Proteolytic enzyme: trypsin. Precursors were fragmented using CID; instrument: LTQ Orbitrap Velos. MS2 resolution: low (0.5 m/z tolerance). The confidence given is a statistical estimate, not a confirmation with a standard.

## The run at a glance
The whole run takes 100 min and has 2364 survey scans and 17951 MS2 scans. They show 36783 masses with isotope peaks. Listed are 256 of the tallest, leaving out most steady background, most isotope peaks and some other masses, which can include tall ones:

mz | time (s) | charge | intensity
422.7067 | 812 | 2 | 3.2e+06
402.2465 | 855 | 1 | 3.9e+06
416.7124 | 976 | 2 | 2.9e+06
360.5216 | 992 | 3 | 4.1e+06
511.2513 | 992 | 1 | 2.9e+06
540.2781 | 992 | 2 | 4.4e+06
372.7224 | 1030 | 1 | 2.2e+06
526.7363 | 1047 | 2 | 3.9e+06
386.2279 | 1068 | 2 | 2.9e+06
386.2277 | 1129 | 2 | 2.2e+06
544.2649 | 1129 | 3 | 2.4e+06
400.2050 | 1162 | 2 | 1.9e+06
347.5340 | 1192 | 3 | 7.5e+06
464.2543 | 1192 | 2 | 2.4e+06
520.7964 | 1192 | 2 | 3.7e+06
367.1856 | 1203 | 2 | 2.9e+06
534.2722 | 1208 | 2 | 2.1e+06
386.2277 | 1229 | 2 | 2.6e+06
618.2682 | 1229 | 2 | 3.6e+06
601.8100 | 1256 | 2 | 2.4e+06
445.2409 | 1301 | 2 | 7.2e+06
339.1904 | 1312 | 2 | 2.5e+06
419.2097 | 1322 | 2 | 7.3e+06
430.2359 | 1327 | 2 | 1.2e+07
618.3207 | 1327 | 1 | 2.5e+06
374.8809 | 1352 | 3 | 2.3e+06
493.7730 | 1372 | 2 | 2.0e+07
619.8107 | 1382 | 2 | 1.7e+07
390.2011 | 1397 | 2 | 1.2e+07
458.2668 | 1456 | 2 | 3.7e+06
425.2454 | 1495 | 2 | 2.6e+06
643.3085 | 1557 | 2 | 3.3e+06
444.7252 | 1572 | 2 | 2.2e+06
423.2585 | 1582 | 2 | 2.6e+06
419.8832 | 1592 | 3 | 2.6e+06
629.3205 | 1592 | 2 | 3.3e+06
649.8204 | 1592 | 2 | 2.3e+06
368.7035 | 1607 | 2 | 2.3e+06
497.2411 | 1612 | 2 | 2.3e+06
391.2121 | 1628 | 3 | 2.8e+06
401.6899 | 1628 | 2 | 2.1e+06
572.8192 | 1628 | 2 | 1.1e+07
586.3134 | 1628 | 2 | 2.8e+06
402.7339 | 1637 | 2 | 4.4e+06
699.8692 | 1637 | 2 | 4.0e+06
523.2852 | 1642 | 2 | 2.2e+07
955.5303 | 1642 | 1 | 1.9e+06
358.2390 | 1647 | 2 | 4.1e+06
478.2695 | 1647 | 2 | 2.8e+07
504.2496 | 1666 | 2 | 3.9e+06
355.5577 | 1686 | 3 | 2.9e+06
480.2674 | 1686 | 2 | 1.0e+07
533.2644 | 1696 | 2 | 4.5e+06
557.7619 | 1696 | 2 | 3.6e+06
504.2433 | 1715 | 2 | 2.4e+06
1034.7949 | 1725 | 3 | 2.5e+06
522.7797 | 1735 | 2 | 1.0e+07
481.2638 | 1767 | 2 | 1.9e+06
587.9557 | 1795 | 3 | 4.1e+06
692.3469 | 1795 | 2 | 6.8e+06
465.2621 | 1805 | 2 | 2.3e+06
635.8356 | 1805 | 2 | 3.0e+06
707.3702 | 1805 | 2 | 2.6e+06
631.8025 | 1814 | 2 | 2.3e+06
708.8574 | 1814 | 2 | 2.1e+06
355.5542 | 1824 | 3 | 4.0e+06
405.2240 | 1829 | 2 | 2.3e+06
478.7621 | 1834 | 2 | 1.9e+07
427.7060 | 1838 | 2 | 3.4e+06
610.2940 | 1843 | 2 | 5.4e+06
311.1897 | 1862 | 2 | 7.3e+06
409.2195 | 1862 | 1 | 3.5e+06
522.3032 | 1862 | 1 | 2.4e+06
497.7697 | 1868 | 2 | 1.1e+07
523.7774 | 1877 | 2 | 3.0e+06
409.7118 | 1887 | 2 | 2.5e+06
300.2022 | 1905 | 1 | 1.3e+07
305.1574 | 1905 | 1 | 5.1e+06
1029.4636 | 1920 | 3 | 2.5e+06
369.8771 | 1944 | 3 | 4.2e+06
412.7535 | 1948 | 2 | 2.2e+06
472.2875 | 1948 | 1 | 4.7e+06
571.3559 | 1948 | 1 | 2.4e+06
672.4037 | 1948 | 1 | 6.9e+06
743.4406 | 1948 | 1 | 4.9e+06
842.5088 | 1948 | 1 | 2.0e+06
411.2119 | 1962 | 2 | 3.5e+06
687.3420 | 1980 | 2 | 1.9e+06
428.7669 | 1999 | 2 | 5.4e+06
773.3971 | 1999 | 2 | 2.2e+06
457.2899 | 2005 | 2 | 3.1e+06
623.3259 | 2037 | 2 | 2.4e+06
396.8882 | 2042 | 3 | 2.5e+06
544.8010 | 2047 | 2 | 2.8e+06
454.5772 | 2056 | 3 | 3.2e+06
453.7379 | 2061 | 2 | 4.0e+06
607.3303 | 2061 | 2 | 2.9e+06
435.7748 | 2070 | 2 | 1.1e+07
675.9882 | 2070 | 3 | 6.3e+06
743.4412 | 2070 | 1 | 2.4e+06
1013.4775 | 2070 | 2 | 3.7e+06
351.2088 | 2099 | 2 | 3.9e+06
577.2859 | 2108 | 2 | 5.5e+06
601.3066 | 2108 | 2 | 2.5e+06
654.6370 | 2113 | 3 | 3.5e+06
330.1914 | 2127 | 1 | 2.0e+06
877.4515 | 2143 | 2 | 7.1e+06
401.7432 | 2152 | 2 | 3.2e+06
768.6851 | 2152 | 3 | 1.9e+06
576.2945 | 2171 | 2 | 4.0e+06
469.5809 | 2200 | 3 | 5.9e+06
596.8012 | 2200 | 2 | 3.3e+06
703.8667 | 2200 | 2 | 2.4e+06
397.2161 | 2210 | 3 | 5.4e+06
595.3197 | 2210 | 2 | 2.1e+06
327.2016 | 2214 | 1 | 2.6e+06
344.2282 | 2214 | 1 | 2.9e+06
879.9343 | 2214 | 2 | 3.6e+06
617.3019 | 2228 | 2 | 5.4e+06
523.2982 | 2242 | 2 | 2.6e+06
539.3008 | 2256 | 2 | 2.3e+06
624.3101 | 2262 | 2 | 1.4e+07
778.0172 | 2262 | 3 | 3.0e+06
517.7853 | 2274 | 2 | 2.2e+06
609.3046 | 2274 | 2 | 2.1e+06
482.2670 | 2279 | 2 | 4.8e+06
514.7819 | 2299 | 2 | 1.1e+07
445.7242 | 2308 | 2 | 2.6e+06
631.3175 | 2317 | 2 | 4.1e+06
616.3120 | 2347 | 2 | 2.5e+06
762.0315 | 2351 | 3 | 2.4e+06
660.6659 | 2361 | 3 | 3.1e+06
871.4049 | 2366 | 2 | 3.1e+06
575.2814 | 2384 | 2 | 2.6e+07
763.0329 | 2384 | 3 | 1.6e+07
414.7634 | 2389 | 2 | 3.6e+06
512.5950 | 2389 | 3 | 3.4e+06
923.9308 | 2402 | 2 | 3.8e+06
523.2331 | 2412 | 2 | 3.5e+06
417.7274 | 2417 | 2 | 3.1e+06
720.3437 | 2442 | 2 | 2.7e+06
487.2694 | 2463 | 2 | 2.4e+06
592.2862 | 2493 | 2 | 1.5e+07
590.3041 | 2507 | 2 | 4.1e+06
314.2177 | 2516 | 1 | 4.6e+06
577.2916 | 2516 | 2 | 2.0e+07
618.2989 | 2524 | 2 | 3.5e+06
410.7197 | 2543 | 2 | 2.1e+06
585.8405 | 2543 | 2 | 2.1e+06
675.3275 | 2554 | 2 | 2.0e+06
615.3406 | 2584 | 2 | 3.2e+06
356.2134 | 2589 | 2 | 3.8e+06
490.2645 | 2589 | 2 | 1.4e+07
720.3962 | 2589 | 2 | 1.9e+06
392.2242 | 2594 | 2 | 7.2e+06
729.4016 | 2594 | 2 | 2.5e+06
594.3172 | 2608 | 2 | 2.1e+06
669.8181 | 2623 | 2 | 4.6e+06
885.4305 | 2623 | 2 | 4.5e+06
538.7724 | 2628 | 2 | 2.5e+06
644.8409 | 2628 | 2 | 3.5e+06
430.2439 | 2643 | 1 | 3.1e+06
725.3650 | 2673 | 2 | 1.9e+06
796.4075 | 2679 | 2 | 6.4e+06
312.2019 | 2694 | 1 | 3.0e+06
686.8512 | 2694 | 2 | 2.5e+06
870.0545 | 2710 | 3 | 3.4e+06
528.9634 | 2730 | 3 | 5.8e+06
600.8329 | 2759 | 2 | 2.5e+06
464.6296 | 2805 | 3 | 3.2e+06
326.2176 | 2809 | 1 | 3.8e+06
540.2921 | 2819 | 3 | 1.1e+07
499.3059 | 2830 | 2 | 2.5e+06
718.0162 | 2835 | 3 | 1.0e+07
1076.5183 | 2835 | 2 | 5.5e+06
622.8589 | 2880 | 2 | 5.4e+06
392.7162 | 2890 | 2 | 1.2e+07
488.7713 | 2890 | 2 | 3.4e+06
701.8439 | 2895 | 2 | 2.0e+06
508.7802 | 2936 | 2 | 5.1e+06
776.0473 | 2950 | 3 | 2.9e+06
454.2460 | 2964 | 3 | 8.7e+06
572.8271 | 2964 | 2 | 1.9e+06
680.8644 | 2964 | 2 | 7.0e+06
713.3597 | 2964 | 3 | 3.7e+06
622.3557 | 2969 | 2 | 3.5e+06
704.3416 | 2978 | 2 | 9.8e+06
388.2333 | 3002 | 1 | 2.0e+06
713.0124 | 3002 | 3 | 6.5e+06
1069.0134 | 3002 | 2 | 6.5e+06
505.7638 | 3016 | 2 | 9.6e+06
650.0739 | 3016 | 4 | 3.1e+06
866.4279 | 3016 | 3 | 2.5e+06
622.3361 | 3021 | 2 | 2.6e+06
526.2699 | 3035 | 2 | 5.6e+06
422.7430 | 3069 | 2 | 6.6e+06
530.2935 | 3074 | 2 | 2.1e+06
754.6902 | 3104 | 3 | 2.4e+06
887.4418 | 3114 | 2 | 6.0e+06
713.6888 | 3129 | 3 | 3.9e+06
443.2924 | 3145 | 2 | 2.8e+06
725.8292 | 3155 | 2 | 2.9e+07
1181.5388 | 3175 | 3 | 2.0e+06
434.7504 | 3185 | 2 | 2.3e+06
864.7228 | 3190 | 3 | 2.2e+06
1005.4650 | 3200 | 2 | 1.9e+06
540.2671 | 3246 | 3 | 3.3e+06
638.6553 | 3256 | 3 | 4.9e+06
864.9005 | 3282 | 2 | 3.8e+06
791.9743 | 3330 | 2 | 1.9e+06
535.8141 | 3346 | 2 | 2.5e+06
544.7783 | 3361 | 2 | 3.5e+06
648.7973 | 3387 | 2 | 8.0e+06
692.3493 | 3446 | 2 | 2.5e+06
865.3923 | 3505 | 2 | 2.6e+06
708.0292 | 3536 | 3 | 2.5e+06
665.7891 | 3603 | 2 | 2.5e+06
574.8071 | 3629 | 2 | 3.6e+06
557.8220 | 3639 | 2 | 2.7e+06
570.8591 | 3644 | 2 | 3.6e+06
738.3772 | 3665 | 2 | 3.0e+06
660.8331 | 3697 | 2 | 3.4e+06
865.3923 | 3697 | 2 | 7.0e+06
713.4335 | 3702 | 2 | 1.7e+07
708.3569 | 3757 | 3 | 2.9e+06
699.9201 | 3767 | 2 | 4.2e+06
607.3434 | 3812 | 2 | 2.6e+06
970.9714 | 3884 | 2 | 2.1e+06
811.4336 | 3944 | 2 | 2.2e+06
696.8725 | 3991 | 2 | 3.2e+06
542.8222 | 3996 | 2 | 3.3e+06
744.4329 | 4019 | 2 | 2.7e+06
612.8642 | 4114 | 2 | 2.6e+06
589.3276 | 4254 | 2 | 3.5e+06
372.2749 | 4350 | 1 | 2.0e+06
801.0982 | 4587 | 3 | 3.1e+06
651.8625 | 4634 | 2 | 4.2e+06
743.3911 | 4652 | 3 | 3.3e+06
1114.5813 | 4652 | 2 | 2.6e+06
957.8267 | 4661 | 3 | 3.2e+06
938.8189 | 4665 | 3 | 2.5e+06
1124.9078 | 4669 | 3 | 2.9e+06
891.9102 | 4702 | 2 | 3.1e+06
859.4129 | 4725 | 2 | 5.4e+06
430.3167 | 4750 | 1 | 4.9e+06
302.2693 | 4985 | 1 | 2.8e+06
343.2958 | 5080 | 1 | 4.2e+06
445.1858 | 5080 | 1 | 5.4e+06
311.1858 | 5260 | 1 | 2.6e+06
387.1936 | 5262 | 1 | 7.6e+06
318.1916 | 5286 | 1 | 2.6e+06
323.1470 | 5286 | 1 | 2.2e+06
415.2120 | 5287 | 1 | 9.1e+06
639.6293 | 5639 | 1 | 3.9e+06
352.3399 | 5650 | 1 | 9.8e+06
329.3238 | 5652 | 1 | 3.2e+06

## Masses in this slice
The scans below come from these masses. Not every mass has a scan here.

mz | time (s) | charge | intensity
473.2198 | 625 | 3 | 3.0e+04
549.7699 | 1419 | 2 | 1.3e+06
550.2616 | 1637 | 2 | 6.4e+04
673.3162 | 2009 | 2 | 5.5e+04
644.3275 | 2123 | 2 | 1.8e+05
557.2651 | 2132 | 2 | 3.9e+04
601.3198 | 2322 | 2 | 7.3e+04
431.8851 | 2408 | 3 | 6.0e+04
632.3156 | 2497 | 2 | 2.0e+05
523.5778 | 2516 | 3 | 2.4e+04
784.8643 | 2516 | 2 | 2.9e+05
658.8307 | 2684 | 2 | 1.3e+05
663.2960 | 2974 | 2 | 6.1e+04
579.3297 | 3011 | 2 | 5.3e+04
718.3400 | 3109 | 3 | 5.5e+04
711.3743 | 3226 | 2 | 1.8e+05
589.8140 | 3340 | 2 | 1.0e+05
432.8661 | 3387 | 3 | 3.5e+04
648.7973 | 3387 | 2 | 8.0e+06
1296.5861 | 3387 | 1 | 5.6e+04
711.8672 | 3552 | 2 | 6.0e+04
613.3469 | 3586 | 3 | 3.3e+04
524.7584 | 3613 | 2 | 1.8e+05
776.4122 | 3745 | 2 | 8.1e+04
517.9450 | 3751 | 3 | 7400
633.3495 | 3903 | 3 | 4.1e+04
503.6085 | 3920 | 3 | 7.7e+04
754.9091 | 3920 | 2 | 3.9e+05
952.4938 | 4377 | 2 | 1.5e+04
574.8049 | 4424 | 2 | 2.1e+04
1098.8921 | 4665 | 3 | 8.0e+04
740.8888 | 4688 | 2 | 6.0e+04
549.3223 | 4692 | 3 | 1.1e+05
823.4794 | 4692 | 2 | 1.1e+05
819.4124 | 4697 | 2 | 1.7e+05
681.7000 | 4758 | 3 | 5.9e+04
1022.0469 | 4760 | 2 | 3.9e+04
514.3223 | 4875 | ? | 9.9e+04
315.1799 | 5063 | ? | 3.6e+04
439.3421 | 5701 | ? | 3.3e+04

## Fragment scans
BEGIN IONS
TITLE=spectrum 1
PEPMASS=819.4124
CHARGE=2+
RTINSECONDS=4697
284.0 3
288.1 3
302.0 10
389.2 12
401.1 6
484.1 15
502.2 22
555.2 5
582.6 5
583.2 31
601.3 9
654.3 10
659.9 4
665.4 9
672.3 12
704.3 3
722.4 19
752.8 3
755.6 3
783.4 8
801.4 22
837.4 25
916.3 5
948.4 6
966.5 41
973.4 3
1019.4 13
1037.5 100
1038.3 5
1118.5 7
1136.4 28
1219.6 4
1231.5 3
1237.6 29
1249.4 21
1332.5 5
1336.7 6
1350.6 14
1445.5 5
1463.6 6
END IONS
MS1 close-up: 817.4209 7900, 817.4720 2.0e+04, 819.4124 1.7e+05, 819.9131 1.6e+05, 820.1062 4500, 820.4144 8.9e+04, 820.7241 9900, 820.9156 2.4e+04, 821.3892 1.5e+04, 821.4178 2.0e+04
Proposed peptide: DWVTVAEDGYLTLR
Assignment confidence: 99%
Explained peaks: 288.1 y2, 389.2 y3, 665.4 y5, 722.4 y6, 837.4 y7, 966.5 y8, 1037.5 y9, 1237.6 y11, 1336.7 y12, 302.0 b2, 401.1 b3, 601.3 b5, 672.3 b6, 801.4 b7, 916.3 b8, 973.4 b9, 1136.4 b10, 1249.4 b11, 1350.6 b12, 1463.6 b13, 704.3 y6-H2O, 948.4 y8-H2O, 1019.4 y9-H2O, 1219.6 y11-H2O, 659.9 y12-H2O^2, 752.8 y13-H2O^2, 284.0 b2-H2O, 484.1 b4-H2O, 583.2 b5-H2O, 654.3 b6-H2O, 783.4 b7-H2O, 1231.5 b11-H2O, 1332.5 b12-H2O, 1445.5 b13-H2O, 502.2 b4 or y4, 1038.3 y9 13C

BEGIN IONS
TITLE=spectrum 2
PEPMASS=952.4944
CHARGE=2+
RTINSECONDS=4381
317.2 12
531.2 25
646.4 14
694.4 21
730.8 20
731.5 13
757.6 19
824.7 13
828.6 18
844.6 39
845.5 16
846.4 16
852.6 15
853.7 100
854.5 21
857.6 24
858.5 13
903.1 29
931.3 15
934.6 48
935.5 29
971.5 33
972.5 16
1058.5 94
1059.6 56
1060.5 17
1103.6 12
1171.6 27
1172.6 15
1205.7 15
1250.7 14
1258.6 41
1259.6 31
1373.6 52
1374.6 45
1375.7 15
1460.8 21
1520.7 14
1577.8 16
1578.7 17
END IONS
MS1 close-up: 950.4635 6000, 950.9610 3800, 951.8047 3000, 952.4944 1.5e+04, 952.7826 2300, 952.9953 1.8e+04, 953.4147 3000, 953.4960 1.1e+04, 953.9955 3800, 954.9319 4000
Proposed peptide: VVGAGFDSLSNYYTLGLK
Assignment confidence: 99%
Explained peaks: 317.2 y3, 694.4 y6, 857.6 y7, 971.5 y8, 1058.5 y9, 1171.6 y10, 1258.6 y11, 1520.7 y13, 1577.8 y14, 853.7 y16^2, 903.1 y17^2, 646.4 b7, 846.4 b9, 844.6 y16-H2O^2, 531.2 b6 or y5, 1373.6 y12 or b13, 858.5 y7 13C, 972.5 y8 13C, 1059.6 y9 13C, 1172.6 y10 13C, 1259.6 y11 13C, 1578.7 y14 13C

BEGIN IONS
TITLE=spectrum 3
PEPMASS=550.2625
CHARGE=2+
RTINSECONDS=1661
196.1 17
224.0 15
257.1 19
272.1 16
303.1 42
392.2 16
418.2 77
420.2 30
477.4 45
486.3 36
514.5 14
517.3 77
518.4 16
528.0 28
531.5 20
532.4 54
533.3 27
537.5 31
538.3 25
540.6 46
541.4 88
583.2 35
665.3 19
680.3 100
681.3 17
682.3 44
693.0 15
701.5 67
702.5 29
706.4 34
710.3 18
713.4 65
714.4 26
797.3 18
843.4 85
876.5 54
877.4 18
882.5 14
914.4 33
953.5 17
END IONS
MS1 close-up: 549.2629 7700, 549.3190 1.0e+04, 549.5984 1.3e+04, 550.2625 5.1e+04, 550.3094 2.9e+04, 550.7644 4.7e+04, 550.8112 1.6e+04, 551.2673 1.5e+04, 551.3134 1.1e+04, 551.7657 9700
Proposed peptide: AGQYYVN[Deamidated]QR
Assignment confidence: 98%
Explained peaks: 303.1 y2, 418.2 y3, 517.3 y4, 680.3 y5, 843.4 y6, 486.3 y7^2, 257.1 b3, 420.2 b4, 583.2 b5, 682.3 b6, 797.3 b7, 953.5 y7-H2O, 665.3 b6-NH3, 392.2 a4, 541.4 precursor-H2O^2, 518.4 y4 13C, 681.3 y5 13C

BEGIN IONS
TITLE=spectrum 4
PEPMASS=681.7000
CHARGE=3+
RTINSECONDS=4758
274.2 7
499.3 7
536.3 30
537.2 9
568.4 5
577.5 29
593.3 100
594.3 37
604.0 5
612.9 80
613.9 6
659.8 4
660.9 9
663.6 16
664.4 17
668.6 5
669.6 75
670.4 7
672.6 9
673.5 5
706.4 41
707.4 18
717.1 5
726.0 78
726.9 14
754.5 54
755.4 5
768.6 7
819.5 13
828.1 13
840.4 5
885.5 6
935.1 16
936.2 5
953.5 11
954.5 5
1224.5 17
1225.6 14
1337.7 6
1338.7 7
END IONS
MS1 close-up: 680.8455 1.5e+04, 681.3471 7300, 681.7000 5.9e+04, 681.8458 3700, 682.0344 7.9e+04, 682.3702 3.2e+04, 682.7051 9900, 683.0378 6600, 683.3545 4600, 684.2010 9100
Proposed peptide: AVDNVNNIIAEAIIGFDVR
Assignment confidence: 99%
Explained peaks: 274.2 y2, 536.3 y4, 593.3 y5, 706.4 y6, 819.5 y7, 499.3 b5, 840.4 b8, 953.5 b9, 577.5 b11^2, 1224.5 b12, 612.9 b12^2, 1337.7 b13, 669.6 b13^2, 726.0 b14^2, 754.5 b15^2, 828.1 b16^2, 885.5 b17^2, 935.1 b18^2, 568.4 b11-H2O^2, 604.0 b12-H2O^2, 537.2 y4 13C, 594.3 y5 13C, 707.4 y6 13C, 954.5 b9 13C, 1225.6 b12 13C

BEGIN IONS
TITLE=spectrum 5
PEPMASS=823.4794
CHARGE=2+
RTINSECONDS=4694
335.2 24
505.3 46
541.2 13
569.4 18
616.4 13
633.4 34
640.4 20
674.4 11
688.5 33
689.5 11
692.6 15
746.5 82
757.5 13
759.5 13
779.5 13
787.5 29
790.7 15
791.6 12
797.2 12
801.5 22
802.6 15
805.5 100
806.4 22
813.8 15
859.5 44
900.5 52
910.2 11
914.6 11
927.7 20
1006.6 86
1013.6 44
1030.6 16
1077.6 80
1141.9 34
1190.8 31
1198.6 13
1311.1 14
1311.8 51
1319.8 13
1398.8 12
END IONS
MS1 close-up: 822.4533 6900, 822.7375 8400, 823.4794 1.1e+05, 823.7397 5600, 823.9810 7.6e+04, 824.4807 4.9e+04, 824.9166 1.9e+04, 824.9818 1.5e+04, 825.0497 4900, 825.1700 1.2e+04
Proposed peptide: VVGAEIAFLIQGLSTK
Assignment confidence: 99%
Explained peaks: 335.2 y3, 505.3 y5, 633.4 y6, 746.5 y7, 859.5 y8, 1006.6 y9, 1077.6 y10, 1190.8 y11, 1319.8 y12, 569.4 b6, 640.4 b7, 787.5 b8, 900.5 b9, 1013.6 b10, 1141.9 b11, 1198.6 b12, 1311.8 b13, 1398.8 b14, 616.4 y6-NH3, 759.5 a8

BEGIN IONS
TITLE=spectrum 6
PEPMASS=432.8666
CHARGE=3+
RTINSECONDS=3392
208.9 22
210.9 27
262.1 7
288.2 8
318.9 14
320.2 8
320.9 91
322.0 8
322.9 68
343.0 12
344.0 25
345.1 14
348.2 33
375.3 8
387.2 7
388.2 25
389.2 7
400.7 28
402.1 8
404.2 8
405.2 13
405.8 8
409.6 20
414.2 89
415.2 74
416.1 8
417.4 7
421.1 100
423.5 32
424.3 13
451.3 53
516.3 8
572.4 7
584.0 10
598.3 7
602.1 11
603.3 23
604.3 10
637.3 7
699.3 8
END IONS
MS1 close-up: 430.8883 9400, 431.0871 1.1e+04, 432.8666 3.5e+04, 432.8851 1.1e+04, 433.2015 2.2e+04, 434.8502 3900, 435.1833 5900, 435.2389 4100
Proposed peptide: EDENNPFYLR
Assignment confidence: 90%
Explained peaks: 288.2 y2, 451.3 y3, 598.3 y4, 348.2 y5^2, 405.2 y6^2, 602.1 b5, 699.3 b6, 423.5 b7^2

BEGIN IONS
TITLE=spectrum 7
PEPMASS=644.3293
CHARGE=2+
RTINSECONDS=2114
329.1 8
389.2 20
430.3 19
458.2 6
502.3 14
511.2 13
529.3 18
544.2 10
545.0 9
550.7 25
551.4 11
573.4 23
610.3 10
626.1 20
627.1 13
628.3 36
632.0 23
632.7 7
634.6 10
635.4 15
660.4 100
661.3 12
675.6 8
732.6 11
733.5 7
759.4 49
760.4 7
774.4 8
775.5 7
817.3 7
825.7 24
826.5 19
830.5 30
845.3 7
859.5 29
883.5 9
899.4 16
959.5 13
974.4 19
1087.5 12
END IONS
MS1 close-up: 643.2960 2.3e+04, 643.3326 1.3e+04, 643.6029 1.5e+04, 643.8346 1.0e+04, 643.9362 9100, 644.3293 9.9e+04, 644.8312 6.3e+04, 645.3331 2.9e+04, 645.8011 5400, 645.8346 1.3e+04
Proposed peptide: VGGDEAVSALNQK
Assignment confidence: 99%
Explained peaks: 389.2 y3, 502.3 y4, 573.4 y5, 660.4 y6, 759.4 y7, 830.5 y8, 959.5 y9, 329.1 b4, 458.2 b5, 529.3 b6, 628.3 b7, 899.4 b10, 511.2 b6-H2O, 610.3 b7-H2O, 430.3 a5, 635.4 precursor-H2O^2, 661.3 y6 13C, 760.4 y7 13C

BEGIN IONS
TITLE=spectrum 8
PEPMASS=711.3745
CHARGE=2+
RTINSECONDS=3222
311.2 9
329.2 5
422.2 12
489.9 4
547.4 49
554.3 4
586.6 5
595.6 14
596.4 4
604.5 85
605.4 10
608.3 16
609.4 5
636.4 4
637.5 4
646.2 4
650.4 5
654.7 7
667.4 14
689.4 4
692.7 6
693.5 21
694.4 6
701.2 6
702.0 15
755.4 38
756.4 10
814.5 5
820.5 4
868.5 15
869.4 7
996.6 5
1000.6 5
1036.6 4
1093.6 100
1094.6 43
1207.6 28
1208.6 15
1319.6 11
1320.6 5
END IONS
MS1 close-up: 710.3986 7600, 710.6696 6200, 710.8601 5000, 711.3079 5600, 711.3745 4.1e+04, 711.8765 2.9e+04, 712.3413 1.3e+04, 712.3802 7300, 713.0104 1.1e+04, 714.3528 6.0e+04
Proposed peptide: ITNPQIFWSTSK
Assignment confidence: 99%
Explained peaks: 422.2 y4, 608.3 y5, 755.4 y6, 868.5 y7, 996.6 y8, 1093.6 y9, 547.4 y9^2, 1207.6 y10, 604.5 y10^2, 329.2 b3, 554.3 b5, 667.4 b6, 814.5 b7, 1000.6 b8, 489.9 y8-H2O^2, 595.6 y10-H2O^2, 311.2 b3-H2O, 650.4 b6-NH3, 609.4 y5 13C, 756.4 y6 13C, 869.4 y7 13C, 1094.6 y9 13C, 1208.6 y10 13C

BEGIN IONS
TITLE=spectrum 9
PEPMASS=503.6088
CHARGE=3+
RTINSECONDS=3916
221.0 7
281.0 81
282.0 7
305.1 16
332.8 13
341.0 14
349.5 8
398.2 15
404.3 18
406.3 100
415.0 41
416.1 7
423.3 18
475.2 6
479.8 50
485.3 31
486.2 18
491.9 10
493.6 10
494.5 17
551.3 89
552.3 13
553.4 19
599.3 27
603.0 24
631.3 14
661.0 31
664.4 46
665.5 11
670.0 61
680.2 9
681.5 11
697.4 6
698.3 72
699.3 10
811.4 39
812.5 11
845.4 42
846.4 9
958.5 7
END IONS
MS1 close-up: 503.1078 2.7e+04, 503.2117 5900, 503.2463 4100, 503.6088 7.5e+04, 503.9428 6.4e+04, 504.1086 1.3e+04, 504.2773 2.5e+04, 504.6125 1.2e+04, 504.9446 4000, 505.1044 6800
Proposed peptide: AVAQDGGVFLFVGTK
Assignment confidence: 99%
Explained peaks: 305.1 y3, 404.3 y4, 551.3 y5, 664.4 y6, 332.8 y6^2, 811.4 y7, 406.3 y7^2, 670.0 y13^2, 485.3 b5, 599.3 b7, 698.3 b8, 349.5 b8^2, 845.4 b9, 423.3 b9^2, 958.5 b10, 479.8 b10^2, 553.4 b11^2, 603.0 b12^2, 631.3 b13^2, 475.2 y9-H2O^2, 341.0 b8-H2O^2, 552.3 y5 13C, 665.5 y6 13C, 699.3 b8 13C, 812.5 y7 13C, 846.4 b9 13C

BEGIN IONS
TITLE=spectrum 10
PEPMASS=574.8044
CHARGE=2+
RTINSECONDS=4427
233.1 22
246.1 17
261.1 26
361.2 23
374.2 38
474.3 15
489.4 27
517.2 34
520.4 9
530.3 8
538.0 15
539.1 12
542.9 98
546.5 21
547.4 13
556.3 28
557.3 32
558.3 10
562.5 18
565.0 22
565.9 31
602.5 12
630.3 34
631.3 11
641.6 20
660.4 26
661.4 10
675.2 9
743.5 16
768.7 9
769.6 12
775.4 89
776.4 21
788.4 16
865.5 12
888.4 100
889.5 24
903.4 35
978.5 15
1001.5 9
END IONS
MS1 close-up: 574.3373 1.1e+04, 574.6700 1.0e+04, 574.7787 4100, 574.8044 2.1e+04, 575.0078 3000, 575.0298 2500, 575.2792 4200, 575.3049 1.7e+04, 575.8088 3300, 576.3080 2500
Proposed peptide: M[Oxidation]LLDWIDVK
Assignment confidence: 99%
Explained peaks: 246.1 y2, 361.2 y3, 474.3 y4, 660.4 y5, 775.4 y6, 888.4 y7, 1001.5 y8, 261.1 b2, 374.2 b3, 489.4 b4, 675.2 b5, 788.4 b6, 903.4 b7, 233.1 a2, 565.9 precursor-H2O^2, 661.4 y5 13C, 776.4 y6 13C, 889.5 y7 13C

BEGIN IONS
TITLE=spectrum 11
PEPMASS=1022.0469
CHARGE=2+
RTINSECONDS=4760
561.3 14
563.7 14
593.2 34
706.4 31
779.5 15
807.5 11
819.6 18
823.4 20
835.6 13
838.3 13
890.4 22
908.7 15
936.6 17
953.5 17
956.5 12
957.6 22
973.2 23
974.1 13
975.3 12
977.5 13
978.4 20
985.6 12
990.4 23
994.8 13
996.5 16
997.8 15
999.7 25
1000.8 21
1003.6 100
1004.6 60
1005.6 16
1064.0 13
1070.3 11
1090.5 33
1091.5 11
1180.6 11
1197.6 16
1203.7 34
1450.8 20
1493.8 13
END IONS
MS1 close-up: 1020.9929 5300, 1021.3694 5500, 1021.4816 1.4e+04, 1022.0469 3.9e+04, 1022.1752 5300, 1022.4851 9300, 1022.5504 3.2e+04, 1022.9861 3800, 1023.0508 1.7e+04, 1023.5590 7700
Same neutral mass as scan 4, in a different charge state and at about the same time. The peaks in common include scan 4's b9, y5, y6 and y7.
Proposed peptide: AVDNVNNIIAEAIIGFDVR
Assignment confidence: 90%
Explained peaks: 593.2 y5, 706.4 y6, 819.6 y7, 890.4 y8, 1090.5 y10, 1203.7 y11, 953.5 b9, 1450.8 b14, 823.4 b8-NH3, 1091.5 y10 13C

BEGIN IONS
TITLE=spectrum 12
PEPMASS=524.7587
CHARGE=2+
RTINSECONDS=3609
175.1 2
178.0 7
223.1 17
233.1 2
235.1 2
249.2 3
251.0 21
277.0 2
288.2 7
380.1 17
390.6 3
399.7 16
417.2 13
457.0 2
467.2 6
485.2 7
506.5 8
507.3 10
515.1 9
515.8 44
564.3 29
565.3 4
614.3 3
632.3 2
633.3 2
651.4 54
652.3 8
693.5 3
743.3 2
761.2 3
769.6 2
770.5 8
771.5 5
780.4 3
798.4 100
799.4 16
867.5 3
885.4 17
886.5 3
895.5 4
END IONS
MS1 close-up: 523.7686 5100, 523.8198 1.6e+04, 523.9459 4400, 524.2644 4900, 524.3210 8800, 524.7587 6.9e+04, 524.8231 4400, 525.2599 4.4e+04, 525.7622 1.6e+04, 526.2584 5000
Proposed peptide: YSFSFELR
Assignment confidence: 99%
Explained peaks: 175.1 y1, 288.2 y2, 417.2 y3, 564.3 y4, 651.4 y5, 798.4 y6, 399.7 y6^2, 885.4 y7, 251.0 b2, 485.2 b4, 632.3 b5, 761.2 b6, 633.3 y5-H2O, 780.4 y6-H2O, 867.5 y7-H2O, 233.1 b2-H2O, 380.1 b3-H2O, 467.2 b4-H2O, 614.3 b5-H2O, 743.3 b6-H2O, 223.1 a2, 515.8 precursor-H2O^2, 565.3 y4 13C, 652.3 y5 13C, 799.4 y6 13C, 886.5 y7 13C

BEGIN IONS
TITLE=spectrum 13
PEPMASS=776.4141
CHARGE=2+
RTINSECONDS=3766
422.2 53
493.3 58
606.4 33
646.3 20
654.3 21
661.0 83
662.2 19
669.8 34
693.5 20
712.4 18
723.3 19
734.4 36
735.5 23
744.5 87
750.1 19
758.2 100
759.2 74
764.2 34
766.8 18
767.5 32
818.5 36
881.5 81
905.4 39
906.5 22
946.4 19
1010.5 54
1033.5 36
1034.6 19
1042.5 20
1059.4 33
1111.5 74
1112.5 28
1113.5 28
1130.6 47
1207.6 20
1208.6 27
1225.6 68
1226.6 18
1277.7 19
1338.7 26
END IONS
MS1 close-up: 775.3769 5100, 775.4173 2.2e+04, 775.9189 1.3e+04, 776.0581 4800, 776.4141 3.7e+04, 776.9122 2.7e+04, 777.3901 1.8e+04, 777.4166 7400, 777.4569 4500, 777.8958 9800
Proposed peptide: VNINTEFQLAFQK
Assignment confidence: 99%
Explained peaks: 422.2 y3, 493.3 y4, 606.4 y5, 734.4 y6, 881.5 y7, 1010.5 y8, 1111.5 y9, 1225.6 y10, 1338.7 y11, 669.8 y11^2, 818.5 b7, 946.4 b8, 1059.4 b9, 1130.6 b10, 1277.7 b11, 1207.6 y10-H2O, 1208.6 y10-NH3, 654.3 b6-NH3, 1042.5 b9-NH3, 1113.5 b10-NH3, 767.5 precursor-H2O^2, 1226.6 y10 13C

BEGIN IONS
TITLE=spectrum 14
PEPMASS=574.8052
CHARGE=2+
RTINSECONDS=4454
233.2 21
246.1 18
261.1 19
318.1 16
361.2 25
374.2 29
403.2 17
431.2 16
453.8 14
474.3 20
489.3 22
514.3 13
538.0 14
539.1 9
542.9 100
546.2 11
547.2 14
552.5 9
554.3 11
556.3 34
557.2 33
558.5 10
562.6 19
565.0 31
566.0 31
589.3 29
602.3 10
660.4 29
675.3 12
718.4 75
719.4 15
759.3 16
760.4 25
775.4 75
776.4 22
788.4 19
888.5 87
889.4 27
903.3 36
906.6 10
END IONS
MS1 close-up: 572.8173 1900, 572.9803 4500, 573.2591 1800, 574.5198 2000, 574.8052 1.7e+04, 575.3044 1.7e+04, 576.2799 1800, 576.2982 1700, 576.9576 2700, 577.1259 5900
The same precursor as scan 10 and at about the same time. The peaks in common include scan 10's b6, b7, y2, y3, y4, y5, y6 and y7.
Proposed peptide: M[Oxidation]LLDWIDVK
Assignment confidence: 99%
Explained peaks: 246.1 y2, 361.2 y3, 474.3 y4, 660.4 y5, 775.4 y6, 888.5 y7, 261.1 b2, 374.2 b3, 489.3 b4, 675.3 b5, 788.4 b6, 903.3 b7, 233.2 a2, 760.4 a6, 776.4 y6 13C, 889.4 y7 13C

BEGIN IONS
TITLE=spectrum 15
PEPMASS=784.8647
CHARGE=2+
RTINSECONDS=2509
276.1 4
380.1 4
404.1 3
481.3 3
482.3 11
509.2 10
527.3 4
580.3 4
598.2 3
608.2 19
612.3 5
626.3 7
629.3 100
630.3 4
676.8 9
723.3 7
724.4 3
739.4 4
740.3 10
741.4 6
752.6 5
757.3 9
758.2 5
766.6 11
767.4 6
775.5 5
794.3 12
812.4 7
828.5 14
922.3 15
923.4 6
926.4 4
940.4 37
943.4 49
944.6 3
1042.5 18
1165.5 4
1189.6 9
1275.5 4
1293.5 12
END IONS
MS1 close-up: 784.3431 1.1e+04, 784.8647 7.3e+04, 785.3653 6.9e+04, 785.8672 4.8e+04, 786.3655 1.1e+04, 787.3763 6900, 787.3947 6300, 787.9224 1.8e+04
Proposed peptide: ESYFVDAQPQQKE
Assignment confidence: 99%
Explained peaks: 276.1 y2, 404.1 y3, 629.3 y5, 757.3 y6, 828.5 y7, 943.4 y8, 1042.5 y9, 1189.6 y10, 676.8 y11^2, 380.1 b3, 527.3 b4, 626.3 b5, 812.4 b7, 940.4 b8, 1165.5 b10, 1293.5 b11, 612.3 y5-NH3, 739.4 y6-H2O, 740.3 y6-NH3, 926.4 y8-NH3, 509.2 b4-H2O, 608.2 b5-H2O, 723.3 b6-H2O, 794.3 b7-H2O, 922.3 b8-H2O, 1275.5 b11-H2O, 598.2 a5, 630.3 y5 13C, 724.4 b6-H2O 13C, 758.2 y6 13C, 944.6 y8 13C

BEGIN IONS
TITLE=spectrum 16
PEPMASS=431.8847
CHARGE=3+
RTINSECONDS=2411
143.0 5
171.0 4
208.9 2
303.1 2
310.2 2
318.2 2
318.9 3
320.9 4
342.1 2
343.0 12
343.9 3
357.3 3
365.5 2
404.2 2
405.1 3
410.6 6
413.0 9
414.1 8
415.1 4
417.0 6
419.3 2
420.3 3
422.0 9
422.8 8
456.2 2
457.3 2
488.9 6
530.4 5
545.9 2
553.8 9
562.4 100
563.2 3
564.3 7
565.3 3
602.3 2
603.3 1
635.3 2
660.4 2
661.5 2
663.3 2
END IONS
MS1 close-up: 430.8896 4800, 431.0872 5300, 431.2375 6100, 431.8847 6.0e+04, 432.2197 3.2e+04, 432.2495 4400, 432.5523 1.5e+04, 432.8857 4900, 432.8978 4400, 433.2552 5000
Proposed peptide: GLM[Oxidation]HFQFNVGK
Assignment confidence: 99%
Explained peaks: 303.1 y3, 564.3 y5, 420.3 y7^2, 488.9 y8^2, 562.4 y9^2, 413.0 y10^3, 171.0 b2, 602.3 b5, 143.0 a2, 565.3 y5 13C

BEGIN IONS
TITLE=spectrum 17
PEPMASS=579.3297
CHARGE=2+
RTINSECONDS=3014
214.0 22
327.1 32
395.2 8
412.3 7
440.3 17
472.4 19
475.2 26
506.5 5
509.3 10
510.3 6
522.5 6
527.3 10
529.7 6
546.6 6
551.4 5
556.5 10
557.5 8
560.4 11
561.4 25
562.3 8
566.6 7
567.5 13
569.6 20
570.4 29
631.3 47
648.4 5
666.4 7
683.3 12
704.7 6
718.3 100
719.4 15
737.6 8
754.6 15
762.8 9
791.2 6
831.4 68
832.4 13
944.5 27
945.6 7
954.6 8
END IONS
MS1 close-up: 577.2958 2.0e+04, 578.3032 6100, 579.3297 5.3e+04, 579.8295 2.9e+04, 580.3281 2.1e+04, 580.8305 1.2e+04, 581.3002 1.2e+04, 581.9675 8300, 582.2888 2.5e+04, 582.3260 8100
Proposed peptide: VNILSGVN[Deamidated]GVGK
Assignment confidence: 90%
Explained peaks: 475.2 y5, 631.3 y7, 718.3 y8, 831.4 y9, 944.5 y10, 529.7 y11^2, 214.0 b2, 327.1 b3, 440.3 b4, 527.3 b5, 683.3 b7, 954.6 b10, 509.3 b5-H2O, 666.4 b7-NH3, 412.3 a4, 570.4 precursor-H2O^2, 719.4 y8 13C, 832.4 y9 13C, 945.6 y10 13C

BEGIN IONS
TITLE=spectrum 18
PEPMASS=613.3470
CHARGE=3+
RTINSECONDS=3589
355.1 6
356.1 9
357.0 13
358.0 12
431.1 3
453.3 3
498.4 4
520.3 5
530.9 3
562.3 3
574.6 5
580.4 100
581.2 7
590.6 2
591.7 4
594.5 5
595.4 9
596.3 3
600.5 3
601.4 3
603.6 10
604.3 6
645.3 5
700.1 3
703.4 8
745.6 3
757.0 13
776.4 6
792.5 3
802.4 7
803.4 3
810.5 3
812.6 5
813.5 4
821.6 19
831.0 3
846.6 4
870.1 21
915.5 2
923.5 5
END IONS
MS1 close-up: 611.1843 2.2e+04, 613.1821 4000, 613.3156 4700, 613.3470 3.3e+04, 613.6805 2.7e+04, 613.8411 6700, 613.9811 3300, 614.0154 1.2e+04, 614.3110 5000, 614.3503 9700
Proposed peptide: VPENGVLTILVSPEKDK
Assignment confidence: 99%
Explained peaks: 703.4 y6, 802.4 y7, 915.5 y8, 700.1 y13^2, 757.0 y14^2, 821.6 y15^2, 870.1 y16^2, 580.4 y16^3, 810.5 b8, 923.5 b9, 846.6 b16^2, 803.4 y7 13C

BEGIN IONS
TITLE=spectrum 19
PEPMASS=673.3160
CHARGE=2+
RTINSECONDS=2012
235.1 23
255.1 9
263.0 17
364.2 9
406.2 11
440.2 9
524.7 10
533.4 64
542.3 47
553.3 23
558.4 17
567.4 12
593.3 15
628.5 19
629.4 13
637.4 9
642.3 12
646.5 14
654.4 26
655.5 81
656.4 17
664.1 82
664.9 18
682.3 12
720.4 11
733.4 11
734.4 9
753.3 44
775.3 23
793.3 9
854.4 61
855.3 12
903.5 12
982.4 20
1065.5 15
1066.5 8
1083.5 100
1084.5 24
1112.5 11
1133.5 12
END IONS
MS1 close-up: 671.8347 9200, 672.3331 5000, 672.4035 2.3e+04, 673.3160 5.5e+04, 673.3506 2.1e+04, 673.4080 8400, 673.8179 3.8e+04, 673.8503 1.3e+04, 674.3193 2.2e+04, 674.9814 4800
Proposed peptide: YVTQTAEFGDSK
Assignment confidence: 99%
Explained peaks: 406.2 y4, 553.3 y5, 682.3 y6, 753.3 y7, 854.4 y8, 982.4 y9, 1083.5 y10, 542.3 y10^2, 263.0 b2, 364.2 b3, 593.3 b5, 793.3 b7, 1112.5 b10, 1065.5 y10-H2O, 533.4 y10-H2O^2, 775.3 b7-H2O, 235.1 a2, 664.1 precursor-H2O^2, 855.3 y8 13C, 1084.5 y10 13C

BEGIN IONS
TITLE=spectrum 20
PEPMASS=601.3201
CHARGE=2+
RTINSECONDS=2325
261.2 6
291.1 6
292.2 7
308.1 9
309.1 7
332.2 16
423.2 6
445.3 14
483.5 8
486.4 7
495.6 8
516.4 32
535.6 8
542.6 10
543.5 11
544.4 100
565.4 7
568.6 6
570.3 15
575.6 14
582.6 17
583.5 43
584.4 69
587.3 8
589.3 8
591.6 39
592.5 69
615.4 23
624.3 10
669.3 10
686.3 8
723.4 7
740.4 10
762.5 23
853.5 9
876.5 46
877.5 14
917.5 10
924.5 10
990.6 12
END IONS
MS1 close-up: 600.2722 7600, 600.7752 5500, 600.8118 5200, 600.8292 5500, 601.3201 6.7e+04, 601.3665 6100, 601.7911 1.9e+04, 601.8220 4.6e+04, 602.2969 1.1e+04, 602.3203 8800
Proposed peptide: NPNNFVALANK
Assignment confidence: 99%
Explained peaks: 261.2 y2, 332.2 y3, 445.3 y4, 516.4 y5, 615.4 y6, 762.5 y7, 876.5 y8, 990.6 y9, 544.4 y10^2, 587.3 b5, 686.3 b6, 423.2 b4-NH3, 570.3 b5-NH3, 669.3 b6-NH3, 740.4 b7-NH3, 853.5 b8-NH3, 924.5 b9-NH3, 308.1 b3-H2O or y6^2, 592.5 precursor-H2O^2, 877.5 y8 13C

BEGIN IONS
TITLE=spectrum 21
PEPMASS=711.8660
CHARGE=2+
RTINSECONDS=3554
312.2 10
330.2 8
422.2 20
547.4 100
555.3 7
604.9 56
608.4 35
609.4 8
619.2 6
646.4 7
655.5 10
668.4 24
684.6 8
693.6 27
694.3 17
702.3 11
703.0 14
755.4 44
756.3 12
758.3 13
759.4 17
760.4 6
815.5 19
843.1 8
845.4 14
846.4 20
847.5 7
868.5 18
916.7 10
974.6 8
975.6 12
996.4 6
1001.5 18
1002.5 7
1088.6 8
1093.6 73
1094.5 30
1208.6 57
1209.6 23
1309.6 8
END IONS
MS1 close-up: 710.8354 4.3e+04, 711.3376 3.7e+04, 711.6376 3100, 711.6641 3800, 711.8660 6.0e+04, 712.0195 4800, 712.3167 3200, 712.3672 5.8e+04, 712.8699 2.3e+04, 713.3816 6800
Against scan 8, the neutral mass is about 0.98 Da heavier. The peaks in common include that scan's y4, y5, y6, y7, y8, y9, y9^2 and y10^2.
Proposed peptide: ITN[Deamidated]PQIFWSTSK
Assignment confidence: 99%
Explained peaks: 422.2 y4, 608.4 y5, 755.4 y6, 868.5 y7, 996.4 y8, 1093.6 y9, 547.4 y9^2, 1208.6 y10, 604.9 y10^2, 1309.6 y11, 655.5 y11^2, 330.2 b3, 555.3 b5, 668.4 b6, 815.5 b7, 1001.5 b8, 1088.6 b9, 646.4 y11-H2O^2, 312.2 b3-H2O, 703.0 precursor-H2O^2, 609.4 y5 13C, 756.3 y6 13C, 1002.5 b8 13C, 1094.5 y9 13C, 1209.6 y10 13C

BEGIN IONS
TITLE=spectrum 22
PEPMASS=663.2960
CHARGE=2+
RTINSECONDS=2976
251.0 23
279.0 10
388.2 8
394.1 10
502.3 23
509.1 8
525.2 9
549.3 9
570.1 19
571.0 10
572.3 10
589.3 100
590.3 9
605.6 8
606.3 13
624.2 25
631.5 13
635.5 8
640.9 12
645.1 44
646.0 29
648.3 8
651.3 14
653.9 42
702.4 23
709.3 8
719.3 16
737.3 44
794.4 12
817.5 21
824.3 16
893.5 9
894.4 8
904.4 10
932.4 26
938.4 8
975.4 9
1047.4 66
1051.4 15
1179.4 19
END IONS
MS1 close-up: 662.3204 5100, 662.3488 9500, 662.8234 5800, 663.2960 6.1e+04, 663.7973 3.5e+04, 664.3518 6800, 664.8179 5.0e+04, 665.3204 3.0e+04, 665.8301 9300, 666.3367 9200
Proposed peptide: DYDDDISNLQK
Assignment confidence: 99%
Explained peaks: 388.2 y3, 502.3 y4, 589.3 y5, 702.4 y6, 817.5 y7, 932.4 y8, 1047.4 y9, 279.0 b2, 394.1 b3, 509.1 b4, 624.2 b5, 737.3 b6, 824.3 b7, 938.4 b8, 1051.4 b9, 1179.4 b10, 719.3 b6-H2O, 251.0 a2, 709.3 a6, 653.9 precursor-H2O^2, 590.3 y5 13C

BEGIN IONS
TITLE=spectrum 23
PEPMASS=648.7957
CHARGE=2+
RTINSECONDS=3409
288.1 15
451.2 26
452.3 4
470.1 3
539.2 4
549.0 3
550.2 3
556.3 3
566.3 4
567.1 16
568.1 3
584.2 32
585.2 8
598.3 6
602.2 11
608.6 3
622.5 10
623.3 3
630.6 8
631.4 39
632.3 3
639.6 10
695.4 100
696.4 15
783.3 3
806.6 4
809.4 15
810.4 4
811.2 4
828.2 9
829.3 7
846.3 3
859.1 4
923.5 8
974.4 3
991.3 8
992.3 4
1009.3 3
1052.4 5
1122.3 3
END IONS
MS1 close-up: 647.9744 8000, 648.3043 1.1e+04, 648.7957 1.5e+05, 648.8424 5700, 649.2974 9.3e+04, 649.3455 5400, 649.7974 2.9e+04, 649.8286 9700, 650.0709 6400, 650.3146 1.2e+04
The same neutral mass as scan 6, at another charge and at about the same time. Shared peaks include that scan's b5, y2, y3 and y4.
Proposed peptide: EDENNPFYLR
Assignment confidence: 99%
Explained peaks: 288.1 y2, 451.2 y3, 598.3 y4, 695.4 y5, 809.4 y6, 923.5 y7, 1052.4 y8, 602.2 b5, 846.3 b7, 1009.3 b8, 470.1 b4-H2O, 828.2 b7-H2O, 991.3 b8-H2O, 584.2 b5-H2O or y9^2, 639.6 precursor-H2O^2, 452.3 y3 13C, 696.4 y5 13C, 810.4 y6 13C

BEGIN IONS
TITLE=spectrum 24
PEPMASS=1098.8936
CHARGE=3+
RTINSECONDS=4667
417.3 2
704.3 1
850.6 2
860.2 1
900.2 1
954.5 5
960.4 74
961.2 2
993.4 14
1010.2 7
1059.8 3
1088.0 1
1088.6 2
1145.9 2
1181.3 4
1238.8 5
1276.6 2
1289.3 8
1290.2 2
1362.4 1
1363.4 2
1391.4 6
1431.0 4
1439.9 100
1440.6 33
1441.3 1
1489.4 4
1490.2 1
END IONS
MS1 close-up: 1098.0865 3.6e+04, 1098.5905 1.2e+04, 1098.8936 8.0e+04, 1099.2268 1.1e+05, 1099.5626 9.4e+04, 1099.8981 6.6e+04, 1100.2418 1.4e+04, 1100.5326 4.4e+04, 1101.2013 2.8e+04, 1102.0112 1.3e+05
Proposed peptide: AFVVPGFTDADGVGYVAQGEGVLTVIENGEKR
Assignment confidence: 90%
Explained peaks: 1010.2 y19^2, 1059.8 y20^2, 1145.9 y22^2, 1181.3 y23^2, 1238.8 y24^2, 1289.3 y25^2, 1391.4 y27^2, 1439.9 y28^2, 960.4 y28^3, 1489.4 y29^2, 993.4 y29^3, 417.3 b4, 1276.6 b13, 1431.0 y28-H2O^2

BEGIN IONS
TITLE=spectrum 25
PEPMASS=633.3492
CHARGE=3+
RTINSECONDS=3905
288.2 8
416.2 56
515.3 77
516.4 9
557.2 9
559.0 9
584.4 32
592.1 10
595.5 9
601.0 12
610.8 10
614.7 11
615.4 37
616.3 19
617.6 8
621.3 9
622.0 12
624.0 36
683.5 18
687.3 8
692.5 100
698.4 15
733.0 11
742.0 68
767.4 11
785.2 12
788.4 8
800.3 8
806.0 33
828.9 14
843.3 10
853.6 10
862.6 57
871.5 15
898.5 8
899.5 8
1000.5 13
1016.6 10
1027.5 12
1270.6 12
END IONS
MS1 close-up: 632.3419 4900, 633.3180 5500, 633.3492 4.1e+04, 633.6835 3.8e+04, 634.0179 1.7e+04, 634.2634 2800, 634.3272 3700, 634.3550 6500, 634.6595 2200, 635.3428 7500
Proposed peptide: LQTQINSLEDQLVQIR
Assignment confidence: 99%
Explained peaks: 288.2 y2, 416.2 y3, 515.3 y4, 871.5 y7, 1000.5 y8, 557.2 y9^2, 601.0 y10^2, 828.9 y14^2, 584.4 b5, 698.4 b6, 898.5 b8, 1027.5 b9, 1270.6 b11, 692.5 b12^2, 742.0 b13^2, 806.0 b14^2, 862.6 b15^2, 767.4 b7-H2O, 683.5 b12-H2O^2, 733.0 b13-H2O^2, 853.6 b15-H2O^2 or y7-H2O, 516.4 y4 13C

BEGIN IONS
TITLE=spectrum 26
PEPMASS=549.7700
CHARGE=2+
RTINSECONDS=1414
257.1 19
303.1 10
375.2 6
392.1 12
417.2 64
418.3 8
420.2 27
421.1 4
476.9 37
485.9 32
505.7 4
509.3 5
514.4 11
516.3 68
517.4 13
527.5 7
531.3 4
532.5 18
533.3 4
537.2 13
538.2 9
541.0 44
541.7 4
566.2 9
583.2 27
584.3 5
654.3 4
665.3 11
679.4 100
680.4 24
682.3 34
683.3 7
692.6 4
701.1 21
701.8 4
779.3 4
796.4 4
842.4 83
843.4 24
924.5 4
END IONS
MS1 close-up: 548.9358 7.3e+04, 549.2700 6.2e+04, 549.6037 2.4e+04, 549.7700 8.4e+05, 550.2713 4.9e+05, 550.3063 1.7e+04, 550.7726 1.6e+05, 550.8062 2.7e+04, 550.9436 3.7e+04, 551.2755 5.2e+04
Compared with scan 3, this peptide measures about 0.99 Da lighter. Shared peaks include scan 3's b3, b4, b5, b6, y2 and y7^2.
Proposed peptide: AGQYYVNQR
Assignment confidence: 99%
Explained peaks: 303.1 y2, 417.2 y3, 516.3 y4, 679.4 y5, 842.4 y6, 485.9 y7^2, 514.4 y8^2, 257.1 b3, 420.2 b4, 583.2 b5, 682.3 b6, 796.4 b7, 924.5 b8, 566.2 b5-NH3, 665.3 b6-NH3, 779.3 b7-NH3, 392.1 a4, 654.3 a6, 541.0 precursor-H2O^2, 418.3 y3 13C, 421.1 b4 13C, 517.4 y4 13C, 584.3 b5 13C, 680.4 y5 13C, 683.3 b6 13C, 843.4 y6 13C

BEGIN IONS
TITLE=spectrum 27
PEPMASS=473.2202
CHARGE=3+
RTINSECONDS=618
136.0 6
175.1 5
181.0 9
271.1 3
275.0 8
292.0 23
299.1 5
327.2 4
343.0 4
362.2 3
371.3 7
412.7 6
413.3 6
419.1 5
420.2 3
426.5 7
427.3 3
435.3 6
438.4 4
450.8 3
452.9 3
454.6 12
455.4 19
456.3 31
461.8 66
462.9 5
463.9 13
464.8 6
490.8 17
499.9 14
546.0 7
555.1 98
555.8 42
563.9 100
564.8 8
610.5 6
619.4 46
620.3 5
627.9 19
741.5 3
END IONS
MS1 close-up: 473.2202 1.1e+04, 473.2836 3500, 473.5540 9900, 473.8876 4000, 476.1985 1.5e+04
Proposed peptide: YQQEQGGHQSQK
Assignment confidence: 99%
Explained peaks: 362.2 y3, 343.0 y6^2, 741.5 y7, 371.3 y7^2, 435.3 y8^2, 499.9 y9^2, 563.9 y10^2, 292.0 b2, 490.8 y9-H2O^2, 275.0 y2 or b2-NH3

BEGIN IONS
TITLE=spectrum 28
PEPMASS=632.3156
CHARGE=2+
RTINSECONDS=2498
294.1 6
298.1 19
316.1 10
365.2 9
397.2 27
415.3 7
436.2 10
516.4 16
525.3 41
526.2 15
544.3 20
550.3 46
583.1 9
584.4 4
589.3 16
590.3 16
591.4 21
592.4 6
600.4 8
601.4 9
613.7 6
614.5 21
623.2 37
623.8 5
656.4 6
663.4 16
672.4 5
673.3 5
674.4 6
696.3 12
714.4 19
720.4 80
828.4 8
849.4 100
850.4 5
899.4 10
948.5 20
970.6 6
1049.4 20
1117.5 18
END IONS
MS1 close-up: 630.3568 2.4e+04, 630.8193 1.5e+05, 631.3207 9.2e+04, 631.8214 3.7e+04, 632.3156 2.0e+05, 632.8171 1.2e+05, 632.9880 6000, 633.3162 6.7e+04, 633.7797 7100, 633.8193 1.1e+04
Proposed peptide: DVTVEGINAAM[Oxidation]K
Assignment confidence: 99%
Explained peaks: 294.1 y2, 365.2 y3, 436.2 y4, 550.3 y5, 663.4 y6, 720.4 y7, 849.4 y8, 948.5 y9, 1049.4 y10, 525.3 y10^2, 316.1 b3, 415.3 b4, 544.3 b5, 601.4 b6, 714.4 b7, 828.4 b8, 899.4 b9, 970.6 b10, 1117.5 b11, 298.1 b3-H2O, 397.2 b4-H2O, 696.3 b7-H2O, 516.4 y10-H2O^2 or a5, 623.2 precursor-H2O^2, 850.4 y8 13C

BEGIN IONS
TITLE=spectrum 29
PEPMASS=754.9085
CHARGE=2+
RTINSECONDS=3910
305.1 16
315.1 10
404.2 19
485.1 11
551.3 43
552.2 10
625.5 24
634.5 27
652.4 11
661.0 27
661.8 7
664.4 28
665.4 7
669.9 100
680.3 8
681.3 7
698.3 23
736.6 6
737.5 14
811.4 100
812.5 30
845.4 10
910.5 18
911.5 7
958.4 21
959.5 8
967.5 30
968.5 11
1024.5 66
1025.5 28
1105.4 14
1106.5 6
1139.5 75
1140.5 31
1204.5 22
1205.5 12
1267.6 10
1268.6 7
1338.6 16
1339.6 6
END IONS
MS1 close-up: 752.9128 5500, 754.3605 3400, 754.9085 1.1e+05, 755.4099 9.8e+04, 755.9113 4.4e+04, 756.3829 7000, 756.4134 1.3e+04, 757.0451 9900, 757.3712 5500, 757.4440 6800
The same neutral mass as scan 9, at another charge and at about the same time. The peaks in common include scan 9's b9, b10, y3, y4, y5, y6, y7 and y13^2.
Proposed peptide: AVAQDGGVFLFVGTK
Assignment confidence: 99%
Explained peaks: 305.1 y3, 404.2 y4, 551.3 y5, 664.4 y6, 811.4 y7, 910.5 y8, 967.5 y9, 1024.5 y10, 1139.5 y11, 1267.6 y12, 634.5 y12^2, 1338.6 y13, 669.9 y13^2, 485.1 b5, 698.3 b8, 845.4 b9, 958.4 b10, 1105.4 b11, 1204.5 b12, 680.3 b8-H2O, 552.2 y5 13C, 665.4 y6 13C, 812.5 y7 13C, 911.5 y8 13C, 959.5 b10 13C, 968.5 y9 13C, 1025.5 y10 13C, 1106.5 b11 13C, 1140.5 y11 13C, 1205.5 b12 13C, 1268.6 y12 13C, 1339.6 y13 13C

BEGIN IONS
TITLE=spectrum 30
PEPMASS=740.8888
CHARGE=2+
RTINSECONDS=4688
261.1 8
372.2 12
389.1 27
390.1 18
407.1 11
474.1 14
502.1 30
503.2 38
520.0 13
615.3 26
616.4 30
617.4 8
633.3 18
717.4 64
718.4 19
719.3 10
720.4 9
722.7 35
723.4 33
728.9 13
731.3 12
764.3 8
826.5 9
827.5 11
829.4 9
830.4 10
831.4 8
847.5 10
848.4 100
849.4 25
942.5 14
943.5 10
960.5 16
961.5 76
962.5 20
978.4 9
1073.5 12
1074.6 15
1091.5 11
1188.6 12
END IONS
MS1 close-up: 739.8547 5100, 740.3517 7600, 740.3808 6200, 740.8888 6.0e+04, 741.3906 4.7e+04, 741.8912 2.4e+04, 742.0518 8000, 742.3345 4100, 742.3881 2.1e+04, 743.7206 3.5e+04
Proposed peptide: EYNLLMTLIENK
Assignment confidence: 99%
Explained peaks: 261.1 y2, 503.2 y4, 616.4 y5, 717.4 y6, 848.4 y7, 961.5 y8, 1074.6 y9, 1188.6 y10, 407.1 b3, 633.3 b5, 764.3 b6, 978.4 b8, 1091.5 b9, 372.2 y3-H2O, 830.4 y7-H2O, 389.1 b3-H2O, 502.1 b4-H2O, 615.3 b5-H2O, 960.5 b8-H2O, 1073.5 b9-H2O, 390.1 y3 or b3-NH3, 617.4 y5 13C, 718.4 y6 13C, 849.4 y7 13C, 962.5 y8 13C

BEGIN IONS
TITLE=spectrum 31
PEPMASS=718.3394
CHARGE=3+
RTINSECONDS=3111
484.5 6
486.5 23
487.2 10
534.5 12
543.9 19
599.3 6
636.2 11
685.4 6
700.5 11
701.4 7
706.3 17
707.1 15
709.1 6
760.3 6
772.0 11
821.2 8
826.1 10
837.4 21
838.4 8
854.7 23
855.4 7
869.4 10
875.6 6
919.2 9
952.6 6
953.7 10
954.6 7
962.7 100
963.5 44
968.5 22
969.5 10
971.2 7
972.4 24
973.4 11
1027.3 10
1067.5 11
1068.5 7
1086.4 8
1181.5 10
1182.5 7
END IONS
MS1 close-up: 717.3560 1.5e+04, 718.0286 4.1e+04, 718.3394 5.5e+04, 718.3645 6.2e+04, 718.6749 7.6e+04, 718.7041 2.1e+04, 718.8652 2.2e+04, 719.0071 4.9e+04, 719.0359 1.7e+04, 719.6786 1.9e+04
Proposed peptide: VPSGTTYYVVNPDNN[Deamidated]ENLR
Assignment confidence: 30%
Runners-up: VPSGTTYYVVNPDN[Deamidated]NENLR 30%; VPSGTTYYVVNPDNNEN[Deamidated]LR 25%
These differ only in where the modification sits.
Explained peaks (top candidate): 760.3 y6, 972.4 y8, 1086.4 y9, 543.9 y9^2, 706.3 b7, 869.4 b8, 968.5 b9, 1067.5 b10, 534.5 b10^2, 1181.5 b11, 969.5 b9 13C, 973.4 y8 13C, 1068.5 b10 13C, 1182.5 b11 13C

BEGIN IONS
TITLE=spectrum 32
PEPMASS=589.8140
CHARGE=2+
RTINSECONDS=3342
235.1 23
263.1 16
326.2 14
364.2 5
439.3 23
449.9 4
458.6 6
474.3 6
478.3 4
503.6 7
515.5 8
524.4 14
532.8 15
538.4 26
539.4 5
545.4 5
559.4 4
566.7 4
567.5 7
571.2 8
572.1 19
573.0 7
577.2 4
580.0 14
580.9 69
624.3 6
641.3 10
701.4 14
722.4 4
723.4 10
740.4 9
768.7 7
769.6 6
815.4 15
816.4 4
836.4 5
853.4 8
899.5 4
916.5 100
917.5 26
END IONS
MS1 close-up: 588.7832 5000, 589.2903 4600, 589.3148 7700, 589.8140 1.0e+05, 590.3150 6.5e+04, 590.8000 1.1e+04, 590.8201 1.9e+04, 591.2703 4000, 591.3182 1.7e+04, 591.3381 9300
Proposed peptide: YVTNYVLGHL
Assignment confidence: 99%
Explained peaks: 326.2 y3, 439.3 y4, 538.4 y5, 701.4 y6, 815.4 y7, 916.5 y8, 263.1 b2, 364.2 b3, 478.3 b4, 641.3 b5, 740.4 b6, 853.4 b7, 524.4 b9^2, 899.5 y8-NH3, 624.3 b5-NH3, 722.4 b6-H2O, 723.4 b6-NH3, 836.4 b7-NH3, 235.1 a2, 580.9 precursor-H2O^2, 539.4 y5 13C, 816.4 y7 13C, 917.5 y8 13C

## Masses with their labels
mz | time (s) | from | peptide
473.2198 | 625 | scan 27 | YQQEQGGHQSQK
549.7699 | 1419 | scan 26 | AGQYYVNQR
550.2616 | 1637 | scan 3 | AGQYYVN[Deamidated]QR
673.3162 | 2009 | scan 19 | YVTQTAEFGDSK
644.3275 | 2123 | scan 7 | VGGDEAVSALNQK
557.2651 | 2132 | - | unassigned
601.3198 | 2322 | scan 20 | NPNNFVALANK
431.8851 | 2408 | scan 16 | GLM[Oxidation]HFQFNVGK
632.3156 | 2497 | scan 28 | DVTVEGINAAM[Oxidation]K
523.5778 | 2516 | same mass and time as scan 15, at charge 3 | ESYFVDAQPQQKE
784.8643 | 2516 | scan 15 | ESYFVDAQPQQKE
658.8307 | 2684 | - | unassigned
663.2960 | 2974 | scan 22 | DYDDDISNLQK
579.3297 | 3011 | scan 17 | VNILSGVN[Deamidated]GVGK
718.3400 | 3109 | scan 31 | VPSGTTYYVVNPDNN[Deamidated]ENLR (site uncertain)
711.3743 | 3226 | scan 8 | ITNPQIFWSTSK
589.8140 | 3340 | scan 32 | YVTNYVLGHL
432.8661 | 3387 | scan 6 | EDENNPFYLR
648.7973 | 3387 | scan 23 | EDENNPFYLR
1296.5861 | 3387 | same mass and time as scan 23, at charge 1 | EDENNPFYLR
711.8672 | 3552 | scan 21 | ITN[Deamidated]PQIFWSTSK
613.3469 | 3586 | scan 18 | VPENGVLTILVSPEKDK
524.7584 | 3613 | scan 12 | YSFSFELR
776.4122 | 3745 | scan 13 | VNINTEFQLAFQK
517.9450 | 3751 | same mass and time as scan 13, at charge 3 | VNINTEFQLAFQK
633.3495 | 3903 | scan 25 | LQTQINSLEDQLVQIR
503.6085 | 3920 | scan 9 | AVAQDGGVFLFVGTK
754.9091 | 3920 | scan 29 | AVAQDGGVFLFVGTK
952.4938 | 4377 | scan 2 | VVGAGFDSLSNYYTLGLK
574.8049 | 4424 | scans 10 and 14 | M[Oxidation]LLDWIDVK
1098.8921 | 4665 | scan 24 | AFVVPGFTDADGVGYVAQGEGVLTVIENGEKR
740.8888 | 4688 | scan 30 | EYNLLMTLIENK
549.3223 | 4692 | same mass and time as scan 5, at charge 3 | VVGAEIAFLIQGLSTK
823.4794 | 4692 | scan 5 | VVGAEIAFLIQGLSTK
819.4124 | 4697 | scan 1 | DWVTVAEDGYLTLR
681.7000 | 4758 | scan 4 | AVDNVNNIIAEAIIGFDVR
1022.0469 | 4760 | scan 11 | AVDNVNNIIAEAIIGFDVR
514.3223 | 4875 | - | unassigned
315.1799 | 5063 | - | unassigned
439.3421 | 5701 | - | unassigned